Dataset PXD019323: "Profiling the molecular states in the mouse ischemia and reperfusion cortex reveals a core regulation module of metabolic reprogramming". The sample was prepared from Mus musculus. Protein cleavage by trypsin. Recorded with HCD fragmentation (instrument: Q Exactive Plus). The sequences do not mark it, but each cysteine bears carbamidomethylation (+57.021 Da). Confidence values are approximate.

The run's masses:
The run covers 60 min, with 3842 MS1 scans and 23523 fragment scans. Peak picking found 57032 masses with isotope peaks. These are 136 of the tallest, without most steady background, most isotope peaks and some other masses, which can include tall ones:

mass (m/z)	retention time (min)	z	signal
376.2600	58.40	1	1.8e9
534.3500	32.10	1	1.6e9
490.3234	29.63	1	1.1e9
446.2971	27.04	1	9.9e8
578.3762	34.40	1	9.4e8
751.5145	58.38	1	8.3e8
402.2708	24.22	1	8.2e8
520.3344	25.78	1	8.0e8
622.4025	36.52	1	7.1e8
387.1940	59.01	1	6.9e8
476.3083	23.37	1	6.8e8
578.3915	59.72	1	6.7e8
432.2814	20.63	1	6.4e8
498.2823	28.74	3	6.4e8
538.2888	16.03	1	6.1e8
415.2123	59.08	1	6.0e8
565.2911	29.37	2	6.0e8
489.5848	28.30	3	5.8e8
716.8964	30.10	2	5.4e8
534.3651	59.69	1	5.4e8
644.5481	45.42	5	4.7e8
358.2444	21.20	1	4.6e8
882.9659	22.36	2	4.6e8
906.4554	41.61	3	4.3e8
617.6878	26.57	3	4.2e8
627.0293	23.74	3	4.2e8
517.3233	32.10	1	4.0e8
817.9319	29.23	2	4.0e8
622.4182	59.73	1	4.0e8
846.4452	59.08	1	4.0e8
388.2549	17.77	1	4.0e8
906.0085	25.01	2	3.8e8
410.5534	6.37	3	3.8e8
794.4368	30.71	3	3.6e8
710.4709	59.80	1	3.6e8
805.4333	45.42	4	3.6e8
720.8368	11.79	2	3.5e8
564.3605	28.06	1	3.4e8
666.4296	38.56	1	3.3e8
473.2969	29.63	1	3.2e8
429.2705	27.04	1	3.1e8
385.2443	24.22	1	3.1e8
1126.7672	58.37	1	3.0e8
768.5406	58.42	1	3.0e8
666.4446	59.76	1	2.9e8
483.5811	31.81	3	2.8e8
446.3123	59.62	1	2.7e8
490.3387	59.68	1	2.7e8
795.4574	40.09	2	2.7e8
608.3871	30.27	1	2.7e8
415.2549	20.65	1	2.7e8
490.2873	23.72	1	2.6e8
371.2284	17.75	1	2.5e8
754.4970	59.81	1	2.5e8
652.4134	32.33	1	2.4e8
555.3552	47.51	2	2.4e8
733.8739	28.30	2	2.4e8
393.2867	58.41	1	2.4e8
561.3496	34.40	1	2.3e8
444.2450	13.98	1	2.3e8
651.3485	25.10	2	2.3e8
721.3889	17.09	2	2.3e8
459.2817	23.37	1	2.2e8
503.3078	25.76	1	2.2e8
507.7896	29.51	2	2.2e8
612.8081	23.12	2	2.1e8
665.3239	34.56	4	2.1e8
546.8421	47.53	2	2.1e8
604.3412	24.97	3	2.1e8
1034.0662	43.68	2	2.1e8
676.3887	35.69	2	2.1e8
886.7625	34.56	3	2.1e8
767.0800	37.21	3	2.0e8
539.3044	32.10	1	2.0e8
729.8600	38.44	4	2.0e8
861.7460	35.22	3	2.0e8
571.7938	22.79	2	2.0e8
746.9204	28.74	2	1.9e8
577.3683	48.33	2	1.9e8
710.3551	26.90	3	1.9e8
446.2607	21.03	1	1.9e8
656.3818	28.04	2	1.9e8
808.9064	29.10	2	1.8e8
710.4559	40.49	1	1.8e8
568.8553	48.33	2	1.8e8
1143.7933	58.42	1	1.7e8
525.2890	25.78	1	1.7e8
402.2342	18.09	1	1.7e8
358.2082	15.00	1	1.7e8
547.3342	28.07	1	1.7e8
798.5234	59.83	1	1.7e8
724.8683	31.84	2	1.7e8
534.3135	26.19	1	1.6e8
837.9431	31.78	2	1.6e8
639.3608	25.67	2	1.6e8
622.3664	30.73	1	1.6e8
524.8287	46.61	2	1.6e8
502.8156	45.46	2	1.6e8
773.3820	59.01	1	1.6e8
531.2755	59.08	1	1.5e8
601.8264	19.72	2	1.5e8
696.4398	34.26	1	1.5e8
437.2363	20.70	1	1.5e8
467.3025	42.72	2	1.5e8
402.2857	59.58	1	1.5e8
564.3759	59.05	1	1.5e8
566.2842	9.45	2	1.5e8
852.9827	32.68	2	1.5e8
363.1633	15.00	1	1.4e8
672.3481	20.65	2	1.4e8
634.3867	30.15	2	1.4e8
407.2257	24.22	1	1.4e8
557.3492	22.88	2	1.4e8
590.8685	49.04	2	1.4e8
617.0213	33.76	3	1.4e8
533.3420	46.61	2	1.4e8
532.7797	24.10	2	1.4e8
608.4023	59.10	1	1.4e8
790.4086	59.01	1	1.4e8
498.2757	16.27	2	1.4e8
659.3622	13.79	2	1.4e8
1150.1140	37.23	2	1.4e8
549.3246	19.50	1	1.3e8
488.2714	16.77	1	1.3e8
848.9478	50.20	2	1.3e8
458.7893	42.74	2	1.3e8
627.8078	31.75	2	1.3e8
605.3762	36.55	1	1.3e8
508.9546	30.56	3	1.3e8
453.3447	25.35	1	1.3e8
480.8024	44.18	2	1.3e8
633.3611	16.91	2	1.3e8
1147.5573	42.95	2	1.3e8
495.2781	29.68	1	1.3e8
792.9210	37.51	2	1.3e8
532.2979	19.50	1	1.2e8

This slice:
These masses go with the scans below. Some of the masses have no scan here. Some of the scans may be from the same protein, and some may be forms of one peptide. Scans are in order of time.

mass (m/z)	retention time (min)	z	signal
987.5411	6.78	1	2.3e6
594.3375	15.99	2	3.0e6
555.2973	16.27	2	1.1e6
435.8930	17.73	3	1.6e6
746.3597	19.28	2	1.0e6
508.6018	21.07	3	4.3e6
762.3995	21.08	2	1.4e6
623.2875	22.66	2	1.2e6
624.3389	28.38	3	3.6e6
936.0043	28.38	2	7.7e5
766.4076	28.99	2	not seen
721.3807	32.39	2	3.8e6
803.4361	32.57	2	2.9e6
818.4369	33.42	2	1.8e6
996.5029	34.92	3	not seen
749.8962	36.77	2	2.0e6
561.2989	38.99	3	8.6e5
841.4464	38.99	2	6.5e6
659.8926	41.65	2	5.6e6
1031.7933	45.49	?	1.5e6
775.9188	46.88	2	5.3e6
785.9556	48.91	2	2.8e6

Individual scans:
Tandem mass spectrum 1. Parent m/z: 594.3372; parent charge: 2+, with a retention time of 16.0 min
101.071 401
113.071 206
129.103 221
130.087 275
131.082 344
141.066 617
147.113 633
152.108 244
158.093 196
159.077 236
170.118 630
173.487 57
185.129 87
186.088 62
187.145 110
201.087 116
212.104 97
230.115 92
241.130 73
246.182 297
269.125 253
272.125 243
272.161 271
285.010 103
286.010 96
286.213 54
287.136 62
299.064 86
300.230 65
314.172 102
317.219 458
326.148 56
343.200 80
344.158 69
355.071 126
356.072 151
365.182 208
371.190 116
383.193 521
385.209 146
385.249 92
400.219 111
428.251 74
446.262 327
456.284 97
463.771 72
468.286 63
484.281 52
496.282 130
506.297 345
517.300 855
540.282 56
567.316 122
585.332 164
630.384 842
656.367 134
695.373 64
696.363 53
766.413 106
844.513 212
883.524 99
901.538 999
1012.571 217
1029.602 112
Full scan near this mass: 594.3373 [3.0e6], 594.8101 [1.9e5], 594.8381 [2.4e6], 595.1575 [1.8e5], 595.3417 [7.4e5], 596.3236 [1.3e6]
Peptide call: GTQGK(hib)IAEAVK
Confidence: 90%
From: Alpha-1-antitrypsin 1-1 (Serpina1a, P07758)
Labelled peaks:
y1	147.113
y2	246.182
y3	317.219
y4	446.262
y5	517.300
y6	630.384
y7	844.513
y8	901.538
y9	1029.602
b2	159.077
b3	287.136
b4	344.158
y1-18	129.103
y1-17	130.087
y4-18	428.251
y8-18	883.524
y9-17	1012.571
y9-18^2	506.297
b2-18	141.066
b3-18	269.125
b4-18	326.148
b5-18	540.282
a2	131.082
parent-18^2	585.332
internal QG-28	158.093
internal IA	185.129
internal QG	186.088
internal AE	201.087
internal TQ-18	212.104
internal TQ	230.115
internal AEA	272.125
internal GK(hib)	272.161
internal IAE	314.172
internal IAEA	385.209
internal QGK(hib)	400.219
internal GK(hib)IA	456.284
Imm-Q	101.071

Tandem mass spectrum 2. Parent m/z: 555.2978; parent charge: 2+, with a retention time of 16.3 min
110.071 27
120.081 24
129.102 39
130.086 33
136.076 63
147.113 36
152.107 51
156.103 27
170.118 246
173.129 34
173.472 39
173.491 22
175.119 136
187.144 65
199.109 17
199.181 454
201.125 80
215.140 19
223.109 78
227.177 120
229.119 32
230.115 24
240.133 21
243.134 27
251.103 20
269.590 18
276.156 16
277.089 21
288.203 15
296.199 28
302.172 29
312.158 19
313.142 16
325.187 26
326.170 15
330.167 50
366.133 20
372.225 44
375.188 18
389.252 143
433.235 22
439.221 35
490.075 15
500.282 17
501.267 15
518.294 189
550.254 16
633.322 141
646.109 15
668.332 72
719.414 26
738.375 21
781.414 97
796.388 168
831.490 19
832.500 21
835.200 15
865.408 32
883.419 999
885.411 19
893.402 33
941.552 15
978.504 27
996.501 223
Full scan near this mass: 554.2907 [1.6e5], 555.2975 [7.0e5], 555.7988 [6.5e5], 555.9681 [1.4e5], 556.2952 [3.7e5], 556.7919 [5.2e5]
Peptide call: ILSYDEK(hib)R
Confidence: 90%
From: A-type potassium channel modulatory protein DPP6 (Dpp6, Q9Z218)
Labelled peaks:
y1	175.119
y2	389.252
y3	518.294
y4	633.322
y5	796.388
y6	883.419
y7	996.501
b2	227.177
y2-17	372.225
y3-18	500.282
y3-17	501.267
y6-18	865.408
b3-18	296.199
a2	199.181
internal LS-28	173.129
internal LS	201.125
internal SY-28	223.109
internal SY	251.103
internal SYD	366.133
Imm-Y	136.076

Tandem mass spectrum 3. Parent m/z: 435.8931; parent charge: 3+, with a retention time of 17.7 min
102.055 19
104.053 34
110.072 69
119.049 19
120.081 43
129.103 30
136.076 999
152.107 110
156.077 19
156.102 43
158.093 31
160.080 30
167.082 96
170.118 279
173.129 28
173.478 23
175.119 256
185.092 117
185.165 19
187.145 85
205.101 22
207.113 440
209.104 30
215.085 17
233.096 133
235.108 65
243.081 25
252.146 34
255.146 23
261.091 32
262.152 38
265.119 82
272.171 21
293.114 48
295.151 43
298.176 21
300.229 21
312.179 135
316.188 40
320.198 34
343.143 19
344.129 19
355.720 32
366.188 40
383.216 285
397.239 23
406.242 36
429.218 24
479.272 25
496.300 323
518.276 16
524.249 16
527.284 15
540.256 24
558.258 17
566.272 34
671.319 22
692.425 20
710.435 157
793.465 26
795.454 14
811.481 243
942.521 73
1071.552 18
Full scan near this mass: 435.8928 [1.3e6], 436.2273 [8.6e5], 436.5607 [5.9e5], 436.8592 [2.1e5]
Peptide call: AYEMTK(hib)LAHR
Confidence: 90%
From: A-type potassium channel modulatory protein DPP6 (Dpp6, Q9Z218)
Labelled peaks:
y1	175.119
y2	312.179
y3	383.216
y4	496.300
y5	710.435
y5^2	355.720
y6	811.481
y6^2	406.242
y7	942.521
b2	235.108
y1-17	158.093
y2-17	295.151
y3-17	366.188
y4-17	479.272
y6-18	793.465
y6-18^2	397.239
y8-18^2	527.284
a2	207.113
internal MT-28	205.101
internal AH	209.104
internal MT-18	215.085
internal MT	233.096
internal EM-18	243.081
internal EM	261.091
internal YE-28	265.119
internal YE	293.114
internal TK(hib)-18	298.176
internal TK(hib)	316.188
Imm-E	102.055
Imm-M	104.053
Imm-H	110.072
Imm-Y	136.076

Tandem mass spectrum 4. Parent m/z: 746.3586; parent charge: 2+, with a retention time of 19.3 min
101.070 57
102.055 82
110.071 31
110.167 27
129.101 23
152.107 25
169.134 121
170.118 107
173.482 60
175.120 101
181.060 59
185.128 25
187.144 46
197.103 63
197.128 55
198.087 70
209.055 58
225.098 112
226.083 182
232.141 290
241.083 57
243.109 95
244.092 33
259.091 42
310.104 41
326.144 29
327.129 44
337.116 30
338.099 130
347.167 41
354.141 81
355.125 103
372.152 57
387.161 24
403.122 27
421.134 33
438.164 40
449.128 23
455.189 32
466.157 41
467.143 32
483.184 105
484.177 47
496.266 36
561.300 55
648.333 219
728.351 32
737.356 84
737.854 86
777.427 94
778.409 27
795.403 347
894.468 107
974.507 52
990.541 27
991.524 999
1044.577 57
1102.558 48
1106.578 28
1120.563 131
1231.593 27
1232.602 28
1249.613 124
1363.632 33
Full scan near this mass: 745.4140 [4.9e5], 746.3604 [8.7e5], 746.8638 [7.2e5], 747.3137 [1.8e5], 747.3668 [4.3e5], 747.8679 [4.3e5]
Peptide call: QNEEPVFSK(hib)DGR
Confidence: 90%
From: A-type potassium channel modulatory protein DPP6 (Dpp6, Q9Z218)
Labelled peaks:
y1	175.120
y2	232.141
y3	347.167
y4	561.300
y5	648.333
y6	795.403
y7	894.468
y8	991.524
y8^2	496.266
y9	1120.563
y10	1249.613
b2	243.109
b3	372.152
y8-17	974.507
y9-18	1102.558
y10-18	1231.593
b2-18	225.098
b2-17	226.083
b3-18	354.141
b3-17	355.125
b4-18	483.184
a1	101.070
parent-18^2	737.356
parent-17^2	737.854
internal PV-28	169.134
internal PV	197.128
internal EE-18	241.083
internal NE	244.092
internal EE	259.091
Imm-E	102.055
y10-18+i	1232.602

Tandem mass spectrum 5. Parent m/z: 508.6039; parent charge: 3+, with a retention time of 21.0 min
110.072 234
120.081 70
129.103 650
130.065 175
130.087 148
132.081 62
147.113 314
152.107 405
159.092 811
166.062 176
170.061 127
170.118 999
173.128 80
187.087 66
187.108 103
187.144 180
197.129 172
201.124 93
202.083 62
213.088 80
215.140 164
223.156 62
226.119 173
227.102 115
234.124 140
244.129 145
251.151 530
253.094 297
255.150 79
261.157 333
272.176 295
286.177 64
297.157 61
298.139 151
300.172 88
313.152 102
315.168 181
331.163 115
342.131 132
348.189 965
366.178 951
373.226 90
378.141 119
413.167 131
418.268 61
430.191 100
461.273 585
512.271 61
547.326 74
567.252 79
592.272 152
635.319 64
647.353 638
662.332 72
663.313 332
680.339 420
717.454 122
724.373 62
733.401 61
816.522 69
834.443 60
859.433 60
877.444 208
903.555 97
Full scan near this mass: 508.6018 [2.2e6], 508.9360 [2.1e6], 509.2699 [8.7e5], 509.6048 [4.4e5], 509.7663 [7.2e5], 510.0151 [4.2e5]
Peptide call: IHDPEAK(hib)WISNK
Confidence: 90%
From: A-type potassium channel modulatory protein DPP6 (Dpp6, Q9Z218)
Labelled peaks:
y1	147.113
y2	261.157
y3	348.189
y4	461.273
y5	647.353
b2	251.151
b3	366.178
b5	592.272
b6	663.313
b7	877.444
y1-18	129.103
y1-17	130.087
y2-17	244.129
y3-17	331.163
b7-18	859.433
b11-18^2	680.339
a2	223.156
a6	635.319
internal IS-28	173.128
internal IS	201.124
internal SN	202.083
internal DP	213.088
internal PE	227.102
internal HD	253.094
internal WI-28	272.176
internal AK(hib)	286.177
internal ISN-18	297.157
internal PEA	298.139
internal WI	300.172
internal ISN	315.168
internal DPE	342.131
internal DPEA	413.167
internal PEAK(hib)	512.271
Imm-H	110.072
Imm-W	159.092

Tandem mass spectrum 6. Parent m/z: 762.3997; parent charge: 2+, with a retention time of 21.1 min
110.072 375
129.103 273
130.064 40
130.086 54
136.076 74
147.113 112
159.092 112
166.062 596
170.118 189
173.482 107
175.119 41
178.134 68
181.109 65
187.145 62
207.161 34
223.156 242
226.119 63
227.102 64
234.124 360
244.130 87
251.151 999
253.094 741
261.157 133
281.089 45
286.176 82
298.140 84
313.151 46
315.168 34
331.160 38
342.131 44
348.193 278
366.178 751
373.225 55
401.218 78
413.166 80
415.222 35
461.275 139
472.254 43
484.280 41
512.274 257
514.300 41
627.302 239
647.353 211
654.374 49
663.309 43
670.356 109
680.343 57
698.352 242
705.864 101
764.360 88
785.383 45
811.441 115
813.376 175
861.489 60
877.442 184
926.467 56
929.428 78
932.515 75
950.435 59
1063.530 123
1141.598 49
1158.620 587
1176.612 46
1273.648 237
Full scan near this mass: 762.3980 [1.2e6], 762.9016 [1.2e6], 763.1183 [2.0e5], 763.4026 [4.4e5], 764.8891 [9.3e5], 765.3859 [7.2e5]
The same neutral mass as scan 5, at another charge and at about the same time. The peaks in common include scan 5's b3, b6, b7, y1, y2, y3, y4 and y5.
Peptide call: IHDPEAK(hib)WISNK
Confidence: 90%
From: A-type potassium channel modulatory protein DPP6 (Dpp6, Q9Z218)
Labelled peaks:
y1	147.113
y2	261.157
y3	348.193
y4	461.275
y5	647.353
y6	861.489
y7	932.515
y9	1158.620
y10	1273.648
y11^2	705.864
b2	251.151
b3	366.178
b6	663.309
b7	877.442
b8	1063.530
b9	1176.612
y1-18	129.103
y1-17	130.086
y2-17	244.130
y3-17	331.160
y9-17	1141.598
b11-18^2	680.343
a2	223.156
internal PE	227.102
internal HD	253.094
internal AK(hib)	286.176
internal PEA	298.140
internal ISN	315.168
internal DPE	342.131
internal K(hib)W-28	373.225
internal K(hib)W	401.218
internal DPEA	413.166
internal EAK(hib)	415.222
internal AK(hib)W	472.254
internal PEAK(hib)	512.274
internal PEAK(hib)W	698.352
internal PEAK(hib)WI	811.441
Imm-H	110.072
Imm-W	159.092

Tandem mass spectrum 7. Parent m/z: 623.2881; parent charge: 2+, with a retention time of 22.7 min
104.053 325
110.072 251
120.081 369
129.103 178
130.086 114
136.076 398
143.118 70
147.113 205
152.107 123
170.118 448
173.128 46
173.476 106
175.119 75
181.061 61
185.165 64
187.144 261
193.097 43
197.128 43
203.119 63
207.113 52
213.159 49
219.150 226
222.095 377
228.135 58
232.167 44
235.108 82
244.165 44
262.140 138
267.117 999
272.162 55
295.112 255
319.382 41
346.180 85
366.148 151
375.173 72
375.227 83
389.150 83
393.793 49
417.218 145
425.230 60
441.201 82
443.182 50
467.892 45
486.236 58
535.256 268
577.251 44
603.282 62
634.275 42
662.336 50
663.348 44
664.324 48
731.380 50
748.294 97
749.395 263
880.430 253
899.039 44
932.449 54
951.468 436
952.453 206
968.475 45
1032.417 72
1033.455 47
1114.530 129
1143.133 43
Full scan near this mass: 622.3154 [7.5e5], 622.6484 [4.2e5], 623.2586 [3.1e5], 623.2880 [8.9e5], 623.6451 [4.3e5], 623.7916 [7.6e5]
Peptide call: MYAMK(hib)CLDK
Confidence: 90%
From: Beta-adrenergic receptor kinase 1 (Grk2, Q99MK8) (or a close relative)
Labelled peaks:
y1	147.113
y2	262.140
y3	375.227
y4	535.256
y5	749.395
y6	880.430
y7	951.468
y8	1114.530
b2	295.112
b3	366.148
y1-18	129.103
y1-17	130.086
y5-18	731.380
a2	267.117
internal YA-28	207.113
internal YA	235.108
internal MK(hib)	346.180
internal K(hib)C	375.173
internal CLD	389.150
internal AMK(hib)	417.218
internal AMK(hib)C	577.251
internal K(hib)CLD	603.282
Imm-M	104.053
Imm-Y	136.076

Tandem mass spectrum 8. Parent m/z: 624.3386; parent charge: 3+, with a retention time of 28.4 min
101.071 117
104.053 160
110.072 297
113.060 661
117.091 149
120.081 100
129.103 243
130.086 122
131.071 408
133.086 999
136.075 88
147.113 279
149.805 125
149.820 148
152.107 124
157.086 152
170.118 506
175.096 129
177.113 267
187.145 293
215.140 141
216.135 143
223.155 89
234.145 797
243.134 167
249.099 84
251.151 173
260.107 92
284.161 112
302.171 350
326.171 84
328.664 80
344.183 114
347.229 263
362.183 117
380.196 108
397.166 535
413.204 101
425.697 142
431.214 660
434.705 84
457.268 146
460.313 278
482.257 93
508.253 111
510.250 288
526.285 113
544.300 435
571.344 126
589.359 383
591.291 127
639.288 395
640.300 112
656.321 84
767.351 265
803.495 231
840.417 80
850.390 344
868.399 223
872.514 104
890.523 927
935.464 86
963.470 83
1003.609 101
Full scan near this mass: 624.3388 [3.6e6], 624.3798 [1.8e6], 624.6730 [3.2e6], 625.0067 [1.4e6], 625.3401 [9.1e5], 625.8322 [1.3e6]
Peptide call: MQHLEQTLSK(hib)ELISK
Confidence: 90%
From: Alpha-1-antitrypsin 1-1 (Serpina1a, P07758) (or a close relative)
Labelled peaks:
y1	147.113
y2	234.145
y3	347.229
y4	460.313
y5	589.359
y6	803.495
y7	890.523
y8	1003.609
b2	260.107
b3	397.166
b4	510.250
b5	639.288
b6	767.351
b7	868.399
b7^2	434.705
y1-18	129.103
y1-17	130.086
y2-18	216.135
y5-18	571.344
y7-18	872.514
b7-18	850.390
b7-18^2	425.697
b8-18	963.470
a4	482.257
internal TL-28	187.145
internal TL	215.140
internal HL-28	223.155
internal LE	243.134
internal HL	251.151
internal SK(hib)-18	284.161
internal SK(hib)	302.171
internal K(hib)E-18	326.171
internal K(hib)E	344.183
internal HLE-18	362.183
internal HLE	380.196
internal SK(hib)E-18	413.204
internal SK(hib)E	431.214
internal K(hib)EL	457.268
internal QHLE	508.253
internal LSK(hib)E	544.300
Imm-Q	101.071
Imm-M	104.053
Imm-H	110.072

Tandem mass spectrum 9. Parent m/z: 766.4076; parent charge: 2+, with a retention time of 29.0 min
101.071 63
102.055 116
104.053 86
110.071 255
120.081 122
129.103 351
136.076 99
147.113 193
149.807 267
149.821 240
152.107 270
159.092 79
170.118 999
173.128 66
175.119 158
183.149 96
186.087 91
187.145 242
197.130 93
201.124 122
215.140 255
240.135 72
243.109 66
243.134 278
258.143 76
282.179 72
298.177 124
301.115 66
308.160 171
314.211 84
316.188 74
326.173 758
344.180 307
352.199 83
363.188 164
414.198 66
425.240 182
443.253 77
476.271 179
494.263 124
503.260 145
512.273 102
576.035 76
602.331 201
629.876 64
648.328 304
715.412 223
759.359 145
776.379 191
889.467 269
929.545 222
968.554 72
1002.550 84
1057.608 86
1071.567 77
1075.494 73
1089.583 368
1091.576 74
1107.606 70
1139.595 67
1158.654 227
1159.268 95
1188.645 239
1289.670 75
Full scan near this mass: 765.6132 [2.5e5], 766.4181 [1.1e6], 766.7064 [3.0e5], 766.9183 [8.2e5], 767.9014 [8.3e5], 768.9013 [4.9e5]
Peptide call: ELMTQK(hib)LVQAER
Confidence: 90%
From: Rootletin (Crocc, Q8CJ40)
Labelled peaks:
y1	175.119
y4	503.260
y5	602.331
y6	715.412
y7	929.545
y8	1057.608
y9	1158.654
b2	243.134
a1	102.055
a2	215.140
Imm-Q	101.071
Imm-M	104.053

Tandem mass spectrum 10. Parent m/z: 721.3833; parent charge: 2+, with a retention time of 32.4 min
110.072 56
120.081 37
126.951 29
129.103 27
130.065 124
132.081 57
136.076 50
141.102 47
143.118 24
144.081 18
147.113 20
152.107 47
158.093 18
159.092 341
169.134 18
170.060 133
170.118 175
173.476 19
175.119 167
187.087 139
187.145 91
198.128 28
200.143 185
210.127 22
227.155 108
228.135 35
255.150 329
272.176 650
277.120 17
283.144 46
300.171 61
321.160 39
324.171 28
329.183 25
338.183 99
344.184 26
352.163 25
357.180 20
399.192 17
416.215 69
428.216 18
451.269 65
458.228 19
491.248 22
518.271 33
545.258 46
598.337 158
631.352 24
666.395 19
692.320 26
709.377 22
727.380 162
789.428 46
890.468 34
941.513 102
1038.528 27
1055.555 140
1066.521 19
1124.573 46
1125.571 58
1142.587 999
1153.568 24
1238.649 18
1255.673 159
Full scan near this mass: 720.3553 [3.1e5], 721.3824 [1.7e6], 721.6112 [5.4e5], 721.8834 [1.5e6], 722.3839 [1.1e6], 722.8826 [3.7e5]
Peptide call: WISNK(hib)EFIYR
Confidence: 90%
From: A-type potassium channel modulatory protein DPP6 (Dpp6, Q9Z218)
Labelled peaks:
y1	175.119
y2	338.183
y3	451.269
y4	598.337
y5	727.380
y6	941.513
y7	1055.555
y8	1142.587
y9	1255.673
b2	300.171
y1-17	158.093
y2-17	321.160
y7-17	1038.528
y8-18	1124.573
y8-17	1125.571
y9-17	1238.649
a2	272.176
internal EF	277.120
internal NK(hib)	329.183
internal K(hib)E	344.184
internal SNK(hib)	416.215
internal NK(hib)E	458.228
internal K(hib)EF	491.248
internal SNK(hib)E	545.258
Imm-F	120.081
Imm-Y	136.076
Imm-W	159.092

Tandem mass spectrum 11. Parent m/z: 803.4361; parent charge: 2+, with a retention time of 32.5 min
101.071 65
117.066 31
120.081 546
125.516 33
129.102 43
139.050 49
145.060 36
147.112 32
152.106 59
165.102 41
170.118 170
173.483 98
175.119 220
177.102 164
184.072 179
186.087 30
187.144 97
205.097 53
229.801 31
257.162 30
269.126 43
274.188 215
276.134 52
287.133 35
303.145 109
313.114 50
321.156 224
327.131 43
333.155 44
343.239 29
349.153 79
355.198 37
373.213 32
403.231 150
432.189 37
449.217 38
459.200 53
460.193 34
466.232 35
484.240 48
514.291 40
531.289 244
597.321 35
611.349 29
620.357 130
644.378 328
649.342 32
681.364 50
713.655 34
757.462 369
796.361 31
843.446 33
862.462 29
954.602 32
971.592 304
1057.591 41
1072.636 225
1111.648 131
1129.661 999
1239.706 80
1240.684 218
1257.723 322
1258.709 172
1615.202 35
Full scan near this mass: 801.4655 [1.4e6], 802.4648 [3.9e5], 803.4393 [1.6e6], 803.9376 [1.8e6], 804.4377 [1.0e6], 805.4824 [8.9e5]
Peptide call: GSGFQGTK(hib)LLQEVR
Confidence: 90%
From: A-type potassium channel modulatory protein DPP6 (Dpp6, Q9Z218)
Labelled peaks:
y1	175.119
y2	274.188
y3	403.231
y4	531.289
y5	644.378
y6	757.462
y7	971.592
y8	1072.636
y9	1129.661
y10	1257.723
b2	145.060
b4	349.153
y2-17	257.162
y9-18	1111.648
y10-18	1239.706
y10-17	1240.684
y10-18^2	620.357
b3-18	184.072
b5-18	459.200
a2	117.066
a4	321.156
internal GF-28	177.102
internal QG	186.087
internal GF	205.097
internal QGT-18	269.126
internal FQ	276.134
internal QGT	287.133
internal GFQ	333.155
Imm-Q	101.071
Imm-F	120.081

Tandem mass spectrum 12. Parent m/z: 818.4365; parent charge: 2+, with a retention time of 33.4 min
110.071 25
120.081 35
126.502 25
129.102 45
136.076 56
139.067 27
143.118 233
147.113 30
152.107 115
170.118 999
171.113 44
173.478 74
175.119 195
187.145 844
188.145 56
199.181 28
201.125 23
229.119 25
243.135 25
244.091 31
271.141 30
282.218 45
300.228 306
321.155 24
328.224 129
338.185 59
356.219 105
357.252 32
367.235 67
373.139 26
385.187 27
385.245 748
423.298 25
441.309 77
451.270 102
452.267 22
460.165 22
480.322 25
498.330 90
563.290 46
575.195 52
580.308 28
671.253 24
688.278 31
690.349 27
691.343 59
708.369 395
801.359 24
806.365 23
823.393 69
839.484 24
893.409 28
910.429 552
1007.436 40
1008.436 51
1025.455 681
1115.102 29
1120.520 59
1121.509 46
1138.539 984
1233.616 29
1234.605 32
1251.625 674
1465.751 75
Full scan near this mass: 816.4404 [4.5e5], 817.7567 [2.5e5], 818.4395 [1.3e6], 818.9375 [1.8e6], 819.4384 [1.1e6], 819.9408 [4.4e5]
Peptide call: GIK(hib)LLDSDQELYR
Confidence: 90%
From: Beta-adrenergic receptor kinase 1 (Grk2, Q99MK8)
Labelled peaks:
y1	175.119
y2	338.185
y3	451.270
y4	580.308
y5	708.369
y6	823.393
y7	910.429
y8	1025.455
y9	1138.539
y10	1251.625
y11	1465.751
b2	171.113
b3	385.245
b4	498.330
y2-17	321.155
y4-17	563.290
y5-17	691.343
y6-17	806.365
y7-17	893.409
y8-18	1007.436
y8-17	1008.436
y9-18	1120.520
y9-17	1121.509
y10-18	1233.616
y10-17	1234.605
b3-18	367.235
b4-18	480.322
a2	143.118
a3	357.252
internal LD-28	201.125
internal LD	229.119
internal EL	243.135
internal DQ	244.091
internal IK(hib)-28	300.228
internal IK(hib)	328.224
internal DQE	373.139
internal IK(hib)L	441.309
internal SDQE	460.165
Imm-Y	136.076

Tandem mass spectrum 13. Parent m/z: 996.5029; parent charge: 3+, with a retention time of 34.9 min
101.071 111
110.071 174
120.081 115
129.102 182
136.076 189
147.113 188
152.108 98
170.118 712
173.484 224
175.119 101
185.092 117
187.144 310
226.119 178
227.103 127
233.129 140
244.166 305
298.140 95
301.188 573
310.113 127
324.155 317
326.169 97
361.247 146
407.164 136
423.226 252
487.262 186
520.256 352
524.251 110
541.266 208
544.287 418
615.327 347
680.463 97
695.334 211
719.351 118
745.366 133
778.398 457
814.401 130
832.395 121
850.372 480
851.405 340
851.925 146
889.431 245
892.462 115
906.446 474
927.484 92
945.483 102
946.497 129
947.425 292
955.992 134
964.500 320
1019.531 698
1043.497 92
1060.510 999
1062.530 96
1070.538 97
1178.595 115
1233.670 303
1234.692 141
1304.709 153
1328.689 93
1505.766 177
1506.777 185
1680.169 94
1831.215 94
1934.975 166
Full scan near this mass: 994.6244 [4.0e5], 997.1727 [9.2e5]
Peptide call: IPHGDPQSLDPPEVSNAK(hib)LQYAGWGPK
Confidence: 90%
From: A-type potassium channel modulatory protein DPP6 (Dpp6, Q9Z218)
Labelled peaks:
y1	147.113
y2	244.166
y3	301.188
y4	487.262
y5	544.287
y6	615.327
y7	778.398
y8	906.446
y9	1019.531
y10	1233.670
y11	1304.709
y13	1505.766
y17^2	964.500
b5	520.256
b7	745.366
b8	832.395
b9	945.483
b10	1060.510
y1-18	129.102
y8-17	889.431
y17-17^2	955.992
b9-18	927.484
b10-17	1043.497
b21-17^2	1178.595
internal PQ	226.119
internal PE	227.103
internal HGD	310.113
internal PPE	324.155
internal LDP	326.169
internal LDPP	423.226
internal PQSLD	541.266
Imm-Q	101.071
Imm-H	110.071
Imm-Y	136.076
y13+i	1506.777

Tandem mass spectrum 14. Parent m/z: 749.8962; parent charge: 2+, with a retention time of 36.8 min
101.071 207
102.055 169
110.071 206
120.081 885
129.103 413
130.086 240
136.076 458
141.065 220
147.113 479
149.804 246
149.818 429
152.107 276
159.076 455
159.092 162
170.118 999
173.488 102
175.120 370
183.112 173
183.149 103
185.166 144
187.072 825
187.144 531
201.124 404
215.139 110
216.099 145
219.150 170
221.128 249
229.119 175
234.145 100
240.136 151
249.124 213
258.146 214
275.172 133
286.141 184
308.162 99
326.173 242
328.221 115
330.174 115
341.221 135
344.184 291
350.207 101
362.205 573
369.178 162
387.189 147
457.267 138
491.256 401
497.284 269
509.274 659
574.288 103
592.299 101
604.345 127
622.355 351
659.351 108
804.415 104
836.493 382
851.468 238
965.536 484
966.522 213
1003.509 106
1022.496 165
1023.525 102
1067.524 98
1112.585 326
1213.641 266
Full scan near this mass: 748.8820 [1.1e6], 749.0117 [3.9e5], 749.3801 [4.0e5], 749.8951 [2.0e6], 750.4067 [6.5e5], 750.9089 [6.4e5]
Peptide call: GEVTFEK(hib)IFSQK
Confidence: 90%
From: Beta-adrenergic receptor kinase 1 (Grk2, Q99MK8)
Labelled peaks:
y1	147.113
y2	275.172
y3	362.205
y4	509.274
y5	622.355
y6	836.493
y7	965.536
y9	1213.641
b2	187.072
b3	286.141
b4	387.189
y1-18	129.103
y1-17	130.086
y5-18	604.345
b4-18	369.178
a2	159.076
a3	258.146
internal VT-18	183.112
internal VT	201.124
internal SQ	216.099
internal TF-28	221.128
internal EV	229.119
internal TF	249.124
internal EK(hib)-18	326.173
internal EK(hib)	344.184
internal EK(hib)I	457.267
internal TFEK(hib)	592.299
Imm-Q	101.071
Imm-E	102.055
Imm-F	120.081

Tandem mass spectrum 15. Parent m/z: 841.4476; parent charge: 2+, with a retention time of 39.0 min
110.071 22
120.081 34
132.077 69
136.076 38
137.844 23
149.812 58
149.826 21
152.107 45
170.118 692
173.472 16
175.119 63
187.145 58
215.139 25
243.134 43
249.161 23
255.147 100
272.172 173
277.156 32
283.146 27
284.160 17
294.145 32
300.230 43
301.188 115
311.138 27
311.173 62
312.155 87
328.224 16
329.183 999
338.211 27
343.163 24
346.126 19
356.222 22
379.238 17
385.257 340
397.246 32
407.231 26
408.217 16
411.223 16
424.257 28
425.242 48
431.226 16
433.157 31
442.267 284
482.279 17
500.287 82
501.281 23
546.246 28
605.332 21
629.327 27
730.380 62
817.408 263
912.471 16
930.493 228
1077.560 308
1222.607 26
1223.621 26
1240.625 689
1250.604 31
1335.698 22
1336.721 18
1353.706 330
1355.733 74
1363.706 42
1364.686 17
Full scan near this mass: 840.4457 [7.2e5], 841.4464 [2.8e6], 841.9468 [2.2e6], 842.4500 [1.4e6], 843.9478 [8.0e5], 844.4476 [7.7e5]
Peptide call: NK(hib)IYFLSTEDLPR
Confidence: 90%
From: A-type potassium channel modulatory protein DPP6 (Dpp6, Q9Z218)
Labelled peaks:
y1	175.119
y2	272.172
y3	385.257
y4	500.287
y5	629.327
y6	730.380
y7	817.408
y8	930.493
y9	1077.560
y10	1240.625
y11	1353.706
b2	329.183
b3	442.267
b4	605.332
y2-17	255.147
y10-18	1222.607
y11-18	1335.698
b2-18	311.173
b2-17	312.155
b3-18	424.257
b3-17	425.242
a2	301.188
internal IY-28	249.161
internal IY	277.156
internal YF-28	283.146
internal K(hib)I-28	300.230
internal YF	311.138
internal K(hib)I	328.224
internal TED	346.126
internal STED	433.157
Imm-F	120.081
Imm-Y	136.076

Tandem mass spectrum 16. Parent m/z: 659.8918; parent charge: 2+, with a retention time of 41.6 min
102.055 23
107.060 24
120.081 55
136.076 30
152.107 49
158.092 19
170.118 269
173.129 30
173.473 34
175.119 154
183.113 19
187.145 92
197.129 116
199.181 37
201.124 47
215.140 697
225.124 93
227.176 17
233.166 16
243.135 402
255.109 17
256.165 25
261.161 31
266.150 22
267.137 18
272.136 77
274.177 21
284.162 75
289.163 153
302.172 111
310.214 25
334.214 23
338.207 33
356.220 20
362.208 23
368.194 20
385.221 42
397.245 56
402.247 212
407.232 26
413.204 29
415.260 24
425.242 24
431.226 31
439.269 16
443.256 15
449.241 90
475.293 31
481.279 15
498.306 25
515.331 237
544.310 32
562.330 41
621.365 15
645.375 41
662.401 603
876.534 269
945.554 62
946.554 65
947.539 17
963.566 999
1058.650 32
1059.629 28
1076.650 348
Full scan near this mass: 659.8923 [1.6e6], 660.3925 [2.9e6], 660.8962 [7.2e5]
Peptide call: ELISK(hib)FLLNR
Confidence: 90%
From: Alpha-1-antitrypsin 1-1 (Serpina1a, P07758) (or a close relative)
Labelled peaks:
y1	175.119
y2	289.163
y3	402.247
y4	515.331
y5	662.401
y6	876.534
y7	963.566
y8	1076.650
b2	243.135
b3	356.220
b4	443.256
y1-17	158.092
y2-17	272.136
y3-17	385.221
y4-17	498.306
y5-17	645.375
y7-18	945.554
y8-17	1059.629
b2-18	225.124
b3-18	338.207
b4-18	425.242
a1	102.055
a2	215.140
a4	415.260
internal IS-28	173.129
internal IS-18	183.113
internal LI-28	199.181
internal IS	201.124
internal LI	227.176
internal FL-28	233.166
internal FL	261.161
internal SK(hib)-28	274.177
internal SK(hib)-18	284.162
internal SK(hib)	302.172
internal K(hib)F-28	334.214
internal K(hib)F	362.208
internal SK(hib)F	449.241
internal K(hib)FL	475.293
internal ISK(hib)F	562.330
Imm-F	120.081
y7-18+i	946.554

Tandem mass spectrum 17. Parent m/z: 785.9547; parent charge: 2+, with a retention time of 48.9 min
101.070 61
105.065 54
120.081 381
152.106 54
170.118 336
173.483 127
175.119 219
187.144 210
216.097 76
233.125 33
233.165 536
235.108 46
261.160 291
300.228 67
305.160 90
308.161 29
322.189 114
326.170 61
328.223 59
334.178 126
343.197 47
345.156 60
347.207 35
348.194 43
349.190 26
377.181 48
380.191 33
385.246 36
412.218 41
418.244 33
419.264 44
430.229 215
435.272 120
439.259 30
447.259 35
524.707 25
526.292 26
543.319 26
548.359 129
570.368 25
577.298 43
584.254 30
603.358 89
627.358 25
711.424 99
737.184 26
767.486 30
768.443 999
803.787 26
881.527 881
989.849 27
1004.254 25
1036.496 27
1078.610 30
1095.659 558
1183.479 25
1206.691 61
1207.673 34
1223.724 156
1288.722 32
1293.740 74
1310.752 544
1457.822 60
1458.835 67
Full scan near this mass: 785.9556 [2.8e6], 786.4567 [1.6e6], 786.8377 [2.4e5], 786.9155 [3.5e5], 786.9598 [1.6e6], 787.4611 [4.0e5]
Peptide call: IFSQK(hib)LGYLLFR
Confidence: 90%
From: Beta-adrenergic receptor kinase 1 (Grk2, Q99MK8)
Labelled peaks:
y1	175.119
y2	322.189
y3	435.272
y4	548.359
y5	711.424
y6	768.443
y7	881.527
y8	1095.659
y9	1223.724
y10	1310.752
y11	1457.822
b2	261.160
b3	348.194
y2-17	305.160
y3-17	418.244
y9-17	1206.691
y10-17	1293.740
a2	233.165
internal SQ	216.097
internal FS	235.108
internal K(hib)L-28	300.228
internal K(hib)L	328.223
internal LGY	334.178
internal QK(hib)	343.197
internal K(hib)LG	385.246
internal SQK(hib)-18	412.218
internal SQK(hib)	430.229
internal LGYL	447.259
internal SQK(hib)L	543.319
internal FSQK(hib)	577.298
Imm-Q	101.070
Imm-F	120.081
y11+i	1458.835

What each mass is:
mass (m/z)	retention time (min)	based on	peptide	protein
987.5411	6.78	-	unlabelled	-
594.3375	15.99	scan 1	GTQGK(hib)IAEAVK	Serpina1a
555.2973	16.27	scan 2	ILSYDEK(hib)R	Dpp6
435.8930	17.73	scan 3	AYEMTK(hib)LAHR	Dpp6
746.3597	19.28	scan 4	QNEEPVFSK(hib)DGR	Dpp6
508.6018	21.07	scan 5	IHDPEAK(hib)WISNK	Dpp6
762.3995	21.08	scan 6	IHDPEAK(hib)WISNK	Dpp6
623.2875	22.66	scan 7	MYAMK(hib)CLDK	Grk2 (or a close relative)
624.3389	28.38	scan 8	MQHLEQTLSK(hib)ELISK	Serpina1a (or a close relative)
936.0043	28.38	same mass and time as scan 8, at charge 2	MQHLEQTLSK(hib)ELISK	Serpina1a (or a close relative)
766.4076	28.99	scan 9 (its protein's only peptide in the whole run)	ELMTQK(hib)LVQAER	Crocc (rests on one peptide)
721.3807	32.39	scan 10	WISNK(hib)EFIYR	Dpp6
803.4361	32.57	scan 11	GSGFQGTK(hib)LLQEVR	Dpp6
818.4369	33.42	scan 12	GIK(hib)LLDSDQELYR	Grk2
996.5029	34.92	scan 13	IPHGDPQSLDPPEVSNAK(hib)LQYAGWGPK	Dpp6
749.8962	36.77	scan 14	GEVTFEK(hib)IFSQK	Grk2
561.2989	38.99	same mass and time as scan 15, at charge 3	NK(hib)IYFLSTEDLPR	Dpp6
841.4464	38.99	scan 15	NK(hib)IYFLSTEDLPR	Dpp6
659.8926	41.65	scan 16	ELISK(hib)FLLNR	Serpina1a (or a close relative)
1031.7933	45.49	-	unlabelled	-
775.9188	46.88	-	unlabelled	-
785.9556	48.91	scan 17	IFSQK(hib)LGYLLFR	Grk2

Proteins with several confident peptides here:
- Scans 1, 8 and 16: 3 peptides of Alpha-1-antitrypsin 1-1 (Serpina1a, P07758). These scans cover residues 182-192 and 278-297 of its 413 residues. 2 of the peptides could also come from a close relative.
- Scans 2, 3, 4, 5, 6, 10, 11, 13 and 15: 8 peptides of A-type potassium channel modulatory protein DPP6 (Dpp6, Q9Z218). These scans cover residues 82-98, 163-189, 372-383, 429-449, 603-616 and 705-714 of its 804 residues.
- Scans 7, 12, 14 and 17: 4 peptides of Beta-adrenergic receptor kinase 1 (Grk2, Q99MK8). These scans cover residues 51-69, 216-224 and 495-507 of its 689 residues. 1 of the peptides could also come from a close relative.